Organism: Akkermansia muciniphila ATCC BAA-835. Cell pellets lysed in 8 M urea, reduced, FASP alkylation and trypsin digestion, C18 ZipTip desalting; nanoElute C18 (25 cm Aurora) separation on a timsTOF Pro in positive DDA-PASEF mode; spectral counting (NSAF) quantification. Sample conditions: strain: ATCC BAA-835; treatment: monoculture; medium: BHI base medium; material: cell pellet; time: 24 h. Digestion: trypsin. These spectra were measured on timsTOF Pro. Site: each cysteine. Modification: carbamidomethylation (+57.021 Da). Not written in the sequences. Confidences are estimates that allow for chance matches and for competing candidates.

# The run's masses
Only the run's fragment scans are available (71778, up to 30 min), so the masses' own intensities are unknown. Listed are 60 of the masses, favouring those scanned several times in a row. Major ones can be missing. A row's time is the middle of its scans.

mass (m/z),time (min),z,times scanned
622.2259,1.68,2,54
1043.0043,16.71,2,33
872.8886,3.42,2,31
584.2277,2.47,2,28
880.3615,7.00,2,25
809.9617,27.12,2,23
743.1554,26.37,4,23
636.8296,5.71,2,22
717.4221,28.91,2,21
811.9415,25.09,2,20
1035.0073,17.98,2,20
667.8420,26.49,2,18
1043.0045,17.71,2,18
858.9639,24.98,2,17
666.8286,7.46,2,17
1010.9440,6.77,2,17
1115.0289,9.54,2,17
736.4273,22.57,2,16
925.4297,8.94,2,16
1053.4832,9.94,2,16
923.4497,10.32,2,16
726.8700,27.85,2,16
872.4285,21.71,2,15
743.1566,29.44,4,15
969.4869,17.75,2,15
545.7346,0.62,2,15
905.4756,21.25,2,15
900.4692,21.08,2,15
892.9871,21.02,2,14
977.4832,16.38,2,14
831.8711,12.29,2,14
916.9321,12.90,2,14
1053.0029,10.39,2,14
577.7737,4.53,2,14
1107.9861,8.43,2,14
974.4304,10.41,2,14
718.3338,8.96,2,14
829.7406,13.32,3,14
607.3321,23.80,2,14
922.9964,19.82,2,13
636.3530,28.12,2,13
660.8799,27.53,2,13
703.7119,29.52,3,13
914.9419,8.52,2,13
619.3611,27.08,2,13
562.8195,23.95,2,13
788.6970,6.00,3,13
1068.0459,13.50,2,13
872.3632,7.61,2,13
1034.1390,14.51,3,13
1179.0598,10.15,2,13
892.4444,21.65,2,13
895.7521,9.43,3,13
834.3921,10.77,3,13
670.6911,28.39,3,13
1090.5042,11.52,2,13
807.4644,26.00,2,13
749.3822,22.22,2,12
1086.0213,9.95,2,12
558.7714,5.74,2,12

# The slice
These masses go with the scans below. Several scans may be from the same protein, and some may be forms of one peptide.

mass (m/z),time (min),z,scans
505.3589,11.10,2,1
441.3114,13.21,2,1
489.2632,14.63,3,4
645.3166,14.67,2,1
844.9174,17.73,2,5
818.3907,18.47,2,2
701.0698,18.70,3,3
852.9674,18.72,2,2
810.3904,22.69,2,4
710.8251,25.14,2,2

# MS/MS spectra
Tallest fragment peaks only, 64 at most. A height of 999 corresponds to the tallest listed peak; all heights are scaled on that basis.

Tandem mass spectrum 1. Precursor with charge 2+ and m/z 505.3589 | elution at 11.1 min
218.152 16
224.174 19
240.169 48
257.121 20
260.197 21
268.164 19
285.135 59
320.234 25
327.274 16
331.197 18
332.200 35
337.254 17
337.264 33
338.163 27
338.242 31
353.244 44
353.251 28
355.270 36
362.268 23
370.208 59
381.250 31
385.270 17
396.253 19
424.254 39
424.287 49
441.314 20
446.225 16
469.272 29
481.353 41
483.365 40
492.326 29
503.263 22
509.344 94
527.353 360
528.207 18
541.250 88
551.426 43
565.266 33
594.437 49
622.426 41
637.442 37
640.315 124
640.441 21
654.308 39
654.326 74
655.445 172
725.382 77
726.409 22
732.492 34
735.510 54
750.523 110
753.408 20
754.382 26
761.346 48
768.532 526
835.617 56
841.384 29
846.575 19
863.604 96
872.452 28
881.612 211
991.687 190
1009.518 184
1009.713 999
Best candidate: KILKPGILK
Match probability: 0.99
Other contenders: n/a
From: Xaa-Pro aminopeptidase (Amuc_1106, B2UR47)
Annotated peaks:
218.152 16 ?
224.174 19 b2-H2O+
240.169 48 ?
257.121 20 ?
260.197 21 y2+
268.164 19 int. PGI
285.135 59 ?
320.234 25 ?
327.274 16 a3+
331.197 18 ?
332.200 35 ?
337.254 17 ?
337.264 33 b3-H2O+
338.163 27 ?
338.242 31 b3-NH3+
353.244 44 ?
353.251 28 ?
355.270 36 b3+
362.268 23 ?
370.208 59 ?
381.250 31 int. PGIL
385.270 17 ?
396.253 19 ?
424.254 39 ?
424.287 49 ?
441.314 20 y8++
446.225 16 ?
469.272 29 ?
481.353 41 ?
483.365 40 b4+
492.326 29 ?
503.263 22 ?
509.344 94 ?
527.353 360 y5+
528.207 18 ?
541.250 88 ?
551.426 43 ?
565.266 33 ?
594.437 49 ?
622.426 41 ?
637.442 37 b6+
640.315 124 ?
640.441 21 ?
654.308 39 ?
654.326 74 ?
655.445 172 y6+
725.382 77 ?
726.409 22 ?
732.492 34 ?
735.510 54 ?
750.523 110 b7+
753.408 20 ?
754.382 26 ?
761.346 48 ?
768.532 526 y7+
835.617 56 ?
841.384 29 ?
846.575 19 b8-NH3+
863.604 96 b8+
872.452 28 ?
881.612 211 y8+
991.687 190 ?
1009.518 184 ?
1009.713 999 precursor+

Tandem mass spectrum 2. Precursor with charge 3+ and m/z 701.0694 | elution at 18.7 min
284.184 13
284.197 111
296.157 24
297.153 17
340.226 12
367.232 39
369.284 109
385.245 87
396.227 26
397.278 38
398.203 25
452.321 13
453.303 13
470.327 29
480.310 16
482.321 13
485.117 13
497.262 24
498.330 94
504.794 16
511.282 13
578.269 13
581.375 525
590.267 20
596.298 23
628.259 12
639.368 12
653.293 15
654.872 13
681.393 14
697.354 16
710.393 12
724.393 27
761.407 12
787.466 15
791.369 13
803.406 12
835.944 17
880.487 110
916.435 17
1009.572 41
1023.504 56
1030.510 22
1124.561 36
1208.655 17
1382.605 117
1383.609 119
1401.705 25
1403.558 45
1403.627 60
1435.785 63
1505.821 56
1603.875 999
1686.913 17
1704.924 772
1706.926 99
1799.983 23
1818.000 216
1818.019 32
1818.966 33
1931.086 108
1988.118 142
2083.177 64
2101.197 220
Best candidate: LGLITPAQVAEKPSDPPIVR
Match probability: 0.99
Other contenders: n/a
From: Xaa-Pro aminopeptidase (Amuc_1106, B2UR47)
Annotated peaks:
284.184 13 ?
284.197 111 b3+
296.157 24 ?
297.153 17 int. PAQ
340.226 12 ?
367.232 39 ?
369.284 109 a4+
385.245 87 int. GLIT
396.227 26 ?
397.278 38 b4+
398.203 25 int. TPAQ
452.321 13 ?
453.303 13 ?
470.327 29 ?
480.310 16 b5-H2O+
482.321 13 ?
485.117 13 ?
497.262 24 ?
498.330 94 b5+
504.794 16 y9++
511.282 13 ?
578.269 13 ?
581.375 525 y5+
590.267 20 ?
596.298 23 int. PAQVAE
628.259 12 ?
639.368 12 ?
653.293 15 ?
654.872 13 ?
681.393 14 ?
697.354 16 ?
710.393 12 ?
724.393 27 ?
761.407 12 ?
787.466 15 ?
791.369 13 ?
803.406 12 ?
835.944 17 ?
880.487 110 y8+
916.435 17 ?
1009.572 41 ?
1023.504 56 ?
1030.510 22 ?
1124.561 36 ?
1208.655 17 y11+
1382.605 117 ?
1383.609 119 ?
1401.705 25 ?
1403.558 45 ?
1403.627 60 ?
1435.785 63 y13+
1505.821 56 ?
1603.875 999 y15+
1686.913 17 y16-H2O+
1704.924 772 y16+
1706.926 99 ?
1799.983 23 y17-H2O+
1818.000 216 ?
1818.019 32 y17+
1818.966 33 ?
1931.086 108 y18+
1988.118 142 y19+
2083.177 64 ?
2101.197 220 precursor+

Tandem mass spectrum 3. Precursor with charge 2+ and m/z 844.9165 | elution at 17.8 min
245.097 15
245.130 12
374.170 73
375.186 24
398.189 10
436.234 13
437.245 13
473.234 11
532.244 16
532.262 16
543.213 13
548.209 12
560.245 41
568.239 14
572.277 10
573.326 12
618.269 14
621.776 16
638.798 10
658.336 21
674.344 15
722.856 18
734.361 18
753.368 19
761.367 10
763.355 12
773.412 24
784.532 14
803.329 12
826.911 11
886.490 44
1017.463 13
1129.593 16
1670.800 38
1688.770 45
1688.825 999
Best candidate: no reliable match

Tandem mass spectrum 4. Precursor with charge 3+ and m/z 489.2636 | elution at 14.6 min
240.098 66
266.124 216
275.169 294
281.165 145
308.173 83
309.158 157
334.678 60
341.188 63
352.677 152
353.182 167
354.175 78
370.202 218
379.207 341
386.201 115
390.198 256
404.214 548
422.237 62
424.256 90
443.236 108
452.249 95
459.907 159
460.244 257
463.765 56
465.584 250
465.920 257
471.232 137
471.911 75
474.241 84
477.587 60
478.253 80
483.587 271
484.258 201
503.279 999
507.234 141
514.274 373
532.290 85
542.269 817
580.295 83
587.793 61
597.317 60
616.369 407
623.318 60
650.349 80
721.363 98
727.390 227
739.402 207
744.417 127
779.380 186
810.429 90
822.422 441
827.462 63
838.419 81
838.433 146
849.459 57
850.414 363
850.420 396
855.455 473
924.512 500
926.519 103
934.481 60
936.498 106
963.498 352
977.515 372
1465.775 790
Best candidate: no confident match

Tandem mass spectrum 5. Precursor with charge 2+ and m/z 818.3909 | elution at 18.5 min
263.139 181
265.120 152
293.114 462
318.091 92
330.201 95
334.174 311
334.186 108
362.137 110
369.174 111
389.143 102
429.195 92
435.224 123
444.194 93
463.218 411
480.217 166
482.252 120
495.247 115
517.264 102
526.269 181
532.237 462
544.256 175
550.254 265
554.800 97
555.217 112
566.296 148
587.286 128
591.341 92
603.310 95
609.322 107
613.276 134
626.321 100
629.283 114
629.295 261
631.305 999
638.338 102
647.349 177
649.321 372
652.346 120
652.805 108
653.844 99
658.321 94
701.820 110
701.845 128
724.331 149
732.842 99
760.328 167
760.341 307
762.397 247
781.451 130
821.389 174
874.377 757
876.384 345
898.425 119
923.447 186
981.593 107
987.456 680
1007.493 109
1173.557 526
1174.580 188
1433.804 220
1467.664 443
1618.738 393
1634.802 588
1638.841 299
Best candidate: AVYESVLNMM[+15.9949]TYAK
Match probability: 0.98
Other contenders: n/a
From: Xaa-Pro aminopeptidase (Amuc_1106, B2UR47)
Annotated peaks:
263.139 181 int. VY
265.120 152 int. TY
293.114 462 int. YE
318.091 92 ?
330.201 95 ?
334.174 311 b3+
334.186 108 ?
362.137 110 ?
369.174 111 ?
389.143 102 ?
429.195 92 ?
435.224 123 a4+
444.194 93 ?
463.218 411 b4+
480.217 166 ?
482.252 120 y4+
495.247 115 ?
517.264 102 ?
526.269 181 ?
532.237 462 b5-H2O+
544.256 175 ?
550.254 265 b5+
554.800 97 ?
555.217 112 ?
566.296 148 ?
587.286 128 y10++
591.341 92 ?
603.310 95 ?
609.322 107 ?
613.276 134 ?
626.321 100 ?
629.283 114 ?
629.295 261 y5+
631.305 999 b6-H2O+
638.338 102 ?
647.349 177 ?
649.321 372 b6+
652.346 120 ?
652.805 108 ?
653.844 99 ?
658.321 94 ?
701.820 110 ?
701.845 128 ?
724.331 149 y12-H2O++
732.842 99 ?
760.328 167 ?
760.341 307 y6+
762.397 247 b7+
781.451 130 ?
821.389 174 ?
874.377 757 y7+
876.384 345 ?
898.425 119 ?
923.447 186 ?
981.593 107 ?
987.456 680 y8+
1007.493 109 b9+
1173.557 526 y10+
1174.580 188 ?
1433.804 220 ?
1467.664 443 ?
1618.738 393 ?
1634.802 588 ?
1638.841 299 ?

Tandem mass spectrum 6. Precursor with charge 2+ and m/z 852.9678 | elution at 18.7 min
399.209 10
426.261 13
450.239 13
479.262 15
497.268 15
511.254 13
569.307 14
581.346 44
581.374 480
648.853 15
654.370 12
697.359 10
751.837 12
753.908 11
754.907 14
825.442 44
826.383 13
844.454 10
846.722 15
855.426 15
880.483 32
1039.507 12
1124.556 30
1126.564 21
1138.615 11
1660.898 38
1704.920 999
Best candidate: TPAQVAEKPSDPPIVR
Match probability: 0.90
Other contenders: n/a
From: Xaa-Pro aminopeptidase (Amuc_1106, B2UR47)
Annotated peaks:
399.209 10 ?
426.261 13 ?
450.239 13 ?
479.262 15 b5-H2O+
497.268 15 b5+
511.254 13 ?
569.307 14 y10++
581.346 44 ?
581.374 480 y5+
648.853 15 ?
654.370 12 y12++
697.359 10 b7+
751.837 12 ?
753.908 11 y14++
754.907 14 ?
825.442 44 b8+
826.383 13 ?
844.454 10 precursor-NH3++
846.722 15 ?
855.426 15 ?
880.483 32 y8+
1039.507 12 ?
1124.556 30 b11+
1126.564 21 ?
1138.615 11 ?
1660.898 38 ?
1704.920 999 precursor+

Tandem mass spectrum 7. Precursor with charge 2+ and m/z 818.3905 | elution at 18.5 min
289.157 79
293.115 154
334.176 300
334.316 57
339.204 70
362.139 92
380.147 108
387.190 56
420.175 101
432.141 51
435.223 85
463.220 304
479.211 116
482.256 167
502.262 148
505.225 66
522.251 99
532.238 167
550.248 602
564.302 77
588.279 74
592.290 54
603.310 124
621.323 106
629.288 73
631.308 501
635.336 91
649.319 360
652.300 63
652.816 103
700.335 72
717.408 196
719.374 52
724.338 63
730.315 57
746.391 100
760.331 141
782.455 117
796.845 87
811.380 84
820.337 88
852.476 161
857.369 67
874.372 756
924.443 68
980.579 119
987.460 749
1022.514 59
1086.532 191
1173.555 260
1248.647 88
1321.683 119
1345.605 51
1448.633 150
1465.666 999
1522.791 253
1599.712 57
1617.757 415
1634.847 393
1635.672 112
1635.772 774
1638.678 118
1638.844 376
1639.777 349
The same precursor as scan 5 and at about the same time. The peaks in common include that scan's b5+, b6+, y4+, y5+, y6+, y7+, y8+ and y10+.
Best candidate: AVYESVLNMM[+15.9949]TYAK
Match probability: 0.85
Other contenders: AVYESVLNM[+15.9949]MTYAK - 0.10
The site of the modification is ambiguous.
From: Xaa-Pro aminopeptidase (Amuc_1106, B2UR47)
Annotated peaks (best match):
289.157 79 ?
293.115 154 ?
334.176 300 b3+
334.316 57 ?
339.204 70 ?
362.139 92 ?
380.147 108 ?
387.190 56 ?
420.175 101 ?
432.141 51 ?
435.223 85 a4+
463.220 304 b4+
479.211 116 int. VYES
482.256 167 y4+
502.262 148 ?
505.225 66 ?
522.251 99 a5+
532.238 167 b5-H2O+
550.248 602 b5+
564.302 77 ?
588.279 74 ?
592.290 54 ?
603.310 124 ?
621.323 106 a6+
629.288 73 y5+
631.308 501 b6-H2O+
635.336 91 ?
649.319 360 b6+
652.300 63 ?
652.816 103 ?
700.335 72 ?
717.408 196 ?
719.374 52 ?
724.338 63 y12-H2O++
730.315 57 ?
746.391 100 ?
760.331 141 y6+
782.455 117 ?
796.845 87 ?
811.380 84 ?
820.337 88 ?
852.476 161 ?
857.369 67 ?
874.372 756 y7+
924.443 68 ?
980.579 119 ?
987.460 749 y8+
1022.514 59 ?
1086.532 191 y9+
1173.555 260 y10+
1248.647 88 ?
1321.683 119 ?
1345.605 51 ?
1448.633 150 y12-NH3+
1465.666 999 y12+
1522.791 253 ?
1599.712 57 ?
1617.757 415 ?
1634.847 393 ?
1635.672 112 ?
1635.772 774 precursor+
1638.678 118 ?
1638.844 376 ?
1639.777 349 ?

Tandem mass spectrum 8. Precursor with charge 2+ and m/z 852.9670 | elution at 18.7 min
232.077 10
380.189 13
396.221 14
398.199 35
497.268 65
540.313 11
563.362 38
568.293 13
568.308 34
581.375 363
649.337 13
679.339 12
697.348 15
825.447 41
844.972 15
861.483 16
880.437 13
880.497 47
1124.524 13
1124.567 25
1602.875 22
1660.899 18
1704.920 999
The same precursor as scan 6 and at about the same time. The peaks in common include scan 6's b5+, b7+, b8+, b11+, y5+ and y8+.
Best candidate: TPAQVAEKPSDPPIVR
Match probability: 0.90
Other contenders: n/a
From: Xaa-Pro aminopeptidase (Amuc_1106, B2UR47)
Annotated peaks:
232.077 10 ?
380.189 13 b4-H2O+
396.221 14 int. PAQV
398.199 35 b4+
497.268 65 b5+
540.313 11 a6+
563.362 38 ?
568.293 13 ?
568.308 34 b6+
581.375 363 y5+
649.337 13 ?
679.339 12 b7-H2O+
697.348 15 b7+
825.447 41 b8+
844.972 15 ?
861.483 16 ?
880.437 13 ?
880.497 47 y8+
1124.524 13 ?
1124.567 25 b11+
1602.875 22 ?
1660.899 18 ?
1704.920 999 precursor+

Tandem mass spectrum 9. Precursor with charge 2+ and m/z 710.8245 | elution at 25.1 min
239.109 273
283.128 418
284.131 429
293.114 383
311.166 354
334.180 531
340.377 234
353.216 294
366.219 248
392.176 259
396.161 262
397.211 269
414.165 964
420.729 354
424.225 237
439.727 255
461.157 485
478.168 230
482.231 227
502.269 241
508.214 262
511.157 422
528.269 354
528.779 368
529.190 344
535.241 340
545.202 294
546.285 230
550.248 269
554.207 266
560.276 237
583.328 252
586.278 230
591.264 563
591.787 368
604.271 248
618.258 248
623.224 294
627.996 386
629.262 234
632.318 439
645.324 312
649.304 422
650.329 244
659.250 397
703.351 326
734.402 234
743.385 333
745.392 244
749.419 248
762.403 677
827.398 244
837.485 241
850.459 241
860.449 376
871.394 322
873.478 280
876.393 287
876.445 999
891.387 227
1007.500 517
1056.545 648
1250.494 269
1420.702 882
Compared with scan 7, the neutral mass is about 215.13 Da lighter. Shared peaks include that scan's b3+ and b5+. Shifted by that mass: scan 7's y5+ to 414.17 (y3+ here), y6+ to 545.20 (y4+ here), y7+ to 659.25 (y5+ here), y9+ to 871.39 (y7+ here).
Best candidate: AVYESVLNMMTY
Match probability: 0.98
Other contenders: n/a
From: Xaa-Pro aminopeptidase (Amuc_1106, B2UR47)
Annotated peaks:
239.109 273 ?
283.128 418 y2+
284.131 429 ?
293.114 383 ?
311.166 354 ?
334.180 531 b3+
340.377 234 ?
353.216 294 ?
366.219 248 ?
392.176 259 ?
396.161 262 y3-H2O+
397.211 269 ?
414.165 964 y3+
420.729 354 ?
424.225 237 ?
439.727 255 ?
461.157 485 ?
478.168 230 ?
482.231 227 ?
502.269 241 ?
508.214 262 ?
511.157 422 ?
528.269 354 ?
528.779 368 ?
529.190 344 ?
535.241 340 ?
545.202 294 y4+
546.285 230 ?
550.248 269 b5+
554.207 266 ?
560.276 237 ?
583.328 252 ?
586.278 230 ?
591.264 563 ?
591.787 368 ?
604.271 248 ?
618.258 248 ?
623.224 294 ?
627.996 386 ?
629.262 234 ?
632.318 439 ?
645.324 312 ?
649.304 422 ?
650.329 244 ?
659.250 397 y5+
703.351 326 ?
734.402 234 a7+
743.385 333 ?
745.392 244 ?
749.419 248 ?
762.403 677 b7+
827.398 244 ?
837.485 241 ?
850.459 241 ?
860.449 376 ?
871.394 322 y7+
873.478 280 ?
876.393 287 ?
876.445 999 b8+
891.387 227 ?
1007.500 517 b9+
1056.545 648 ?
1250.494 269 ?
1420.702 882 ?

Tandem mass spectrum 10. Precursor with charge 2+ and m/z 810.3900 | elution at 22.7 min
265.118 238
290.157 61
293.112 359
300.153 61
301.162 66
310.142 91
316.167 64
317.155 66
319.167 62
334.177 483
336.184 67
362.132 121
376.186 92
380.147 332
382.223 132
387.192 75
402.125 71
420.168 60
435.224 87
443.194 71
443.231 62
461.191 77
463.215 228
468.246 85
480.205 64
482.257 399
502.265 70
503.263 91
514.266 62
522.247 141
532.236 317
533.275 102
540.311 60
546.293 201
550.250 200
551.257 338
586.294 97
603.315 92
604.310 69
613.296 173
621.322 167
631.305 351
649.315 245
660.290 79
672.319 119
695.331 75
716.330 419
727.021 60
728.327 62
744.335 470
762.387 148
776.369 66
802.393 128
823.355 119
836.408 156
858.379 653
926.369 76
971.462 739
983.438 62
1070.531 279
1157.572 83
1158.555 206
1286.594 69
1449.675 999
Against scan 7, this peptide measures about 16.00 Da lighter. Recurring here: scan 7's b3+, b4+, b5+, b6+ and y4+. Moved by the same mass: that scan's y5+ to 613.30, y6+ to 744.34, y7+ to 858.38, y8+ to 971.46, y9+ to 1070.53.
Best candidate: AVYESVLNMMTYAK
Match probability: 0.99
Other contenders: n/a
From: Xaa-Pro aminopeptidase (Amuc_1106, B2UR47)
Annotated peaks:
265.118 238 int. TY
290.157 61 ?
293.112 359 int. YE
300.153 61 ?
301.162 66 ?
310.142 91 ?
316.167 64 b3-H2O+
317.155 66 ?
319.167 62 ?
334.177 483 b3+
336.184 67 ?
362.132 121 ?
376.186 92 ?
380.147 332 ?
382.223 132 ?
387.192 75 ?
402.125 71 ?
420.168 60 ?
435.224 87 a4+
443.194 71 ?
443.231 62 ?
461.191 77 ?
463.215 228 b4+
468.246 85 ?
480.205 64 ?
482.257 399 y4+
502.265 70 ?
503.263 91 ?
514.266 62 ?
522.247 141 ?
532.236 317 b5-H2O+
533.275 102 ?
540.311 60 ?
546.293 201 ?
550.250 200 b5+
551.257 338 ?
586.294 97 ?
603.315 92 ?
604.310 69 ?
613.296 173 y5+
621.322 167 a6+
631.305 351 b6-H2O+
649.315 245 b6+
660.290 79 ?
672.319 119 ?
695.331 75 ?
716.330 419 y12-H2O++
727.021 60 ?
728.327 62 ?
744.335 470 y6+
762.387 148 ?
776.369 66 ?
802.393 128 ?
823.355 119 ?
836.408 156 ?
858.379 653 y7+
926.369 76 ?
971.462 739 y8+
983.438 62 ?
1070.531 279 y9+
1157.572 83 y10+
1158.555 206 ?
1286.594 69 y11+
1449.675 999 y12+

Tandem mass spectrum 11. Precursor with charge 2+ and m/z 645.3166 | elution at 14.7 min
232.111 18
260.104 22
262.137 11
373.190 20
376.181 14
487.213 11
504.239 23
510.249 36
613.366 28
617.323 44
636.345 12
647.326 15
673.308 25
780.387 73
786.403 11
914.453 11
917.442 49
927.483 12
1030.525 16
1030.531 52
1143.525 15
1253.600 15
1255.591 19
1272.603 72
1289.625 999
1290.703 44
Best candidate: CVLHYIQNDK
Match probability: 0.99
Other contenders: n/a
From: Xaa-Pro aminopeptidase (Amuc_1106, B2UR47)
Annotated peaks:
232.111 18 a2+
260.104 22 b2+
262.137 11 y2+
373.190 20 b3+
376.181 14 y3+
487.213 11 y4-NH3+
504.239 23 y4+
510.249 36 b4+
613.366 28 ?
617.323 44 y5+
636.345 12 ?
647.326 15 ?
673.308 25 b5+
780.387 73 y6+
786.403 11 b6+
914.453 11 b7+
917.442 49 y7+
927.483 12 ?
1030.525 16 ?
1030.531 52 y8+
1143.525 15 b9+
1253.600 15 ?
1255.591 19 ?
1272.603 72 ?
1289.625 999 precursor+
1290.703 44 ?

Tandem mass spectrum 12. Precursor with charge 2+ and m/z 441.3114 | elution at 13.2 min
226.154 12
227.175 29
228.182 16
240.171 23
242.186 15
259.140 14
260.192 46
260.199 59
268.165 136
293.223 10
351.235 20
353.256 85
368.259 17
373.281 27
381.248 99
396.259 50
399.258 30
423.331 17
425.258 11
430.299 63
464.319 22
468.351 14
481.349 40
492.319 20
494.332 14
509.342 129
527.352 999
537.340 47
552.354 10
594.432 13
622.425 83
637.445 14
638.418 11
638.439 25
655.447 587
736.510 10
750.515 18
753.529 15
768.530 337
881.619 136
Against scan 1, this peptide measures about 128.10 Da lighter. Recurring here: scan 1's y2+, y5+, y6+ and y7+. Shifted by that mass: scan 1's b3+ to 227.18 (b2+ here), b6+ to 509.34 (b5+ here), b7+ to 622.43 (b6+ here).
Best candidate: ILKPGILK
Match probability: 0.98
Other contenders: n/a
From: Xaa-Pro aminopeptidase (Amuc_1106, B2UR47)
Annotated peaks:
226.154 12 int. KP
227.175 29 b2+
228.182 16 ?
240.171 23 ?
242.186 15 y2-H2O+
259.140 14 ?
260.192 46 ?
260.199 59 y2+
268.165 136 int. PGI
293.223 10 ?
351.235 20 ?
353.256 85 ?
368.259 17 b7++
373.281 27 y3+
381.248 99 int. PGIL
396.259 50 int. LKPG
399.258 30 ?
423.331 17 ?
425.258 11 ?
430.299 63 y4+
464.319 22 ?
468.351 14 ?
481.349 40 a5+
492.319 20 b5-NH3+
494.332 14 ?
509.342 129 b5+
527.352 999 y5+
537.340 47 ?
552.354 10 ?
594.432 13 a6+
622.425 83 b6+
637.445 14 ?
638.418 11 y6-NH3+
638.439 25 ?
655.447 587 y6+
736.510 10 ?
750.515 18 ?
753.529 15 ?
768.530 337 y7+
881.619 136 precursor+

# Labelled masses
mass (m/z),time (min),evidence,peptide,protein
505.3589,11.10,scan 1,KILKPGILK,Xaa-Pro aminopeptidase (B2UR47)
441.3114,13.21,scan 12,ILKPGILK,Xaa-Pro aminopeptidase (B2UR47)
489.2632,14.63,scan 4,unassigned,-
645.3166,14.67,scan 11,CVLHYIQNDK,Xaa-Pro aminopeptidase (B2UR47)
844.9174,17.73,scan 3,unassigned,-
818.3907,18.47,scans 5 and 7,AVYESVLNMM[+15.9949]TYAK,Xaa-Pro aminopeptidase (B2UR47)
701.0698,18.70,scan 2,LGLITPAQVAEKPSDPPIVR,Xaa-Pro aminopeptidase (B2UR47)
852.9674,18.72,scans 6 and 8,TPAQVAEKPSDPPIVR,Xaa-Pro aminopeptidase (B2UR47)
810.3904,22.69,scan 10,AVYESVLNMMTYAK,Xaa-Pro aminopeptidase (B2UR47)
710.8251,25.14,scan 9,AVYESVLNMMTY,Xaa-Pro aminopeptidase (B2UR47)

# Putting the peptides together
- Scans 1, 2, 5, 6, 7, 8, 9, 10, 11 and 12: 7 peptides of Xaa-Pro aminopeptidase (Amuc_1106, B2UR47). These scans cover residues 241-250, 289-311 and 329-348 of its 427 residues.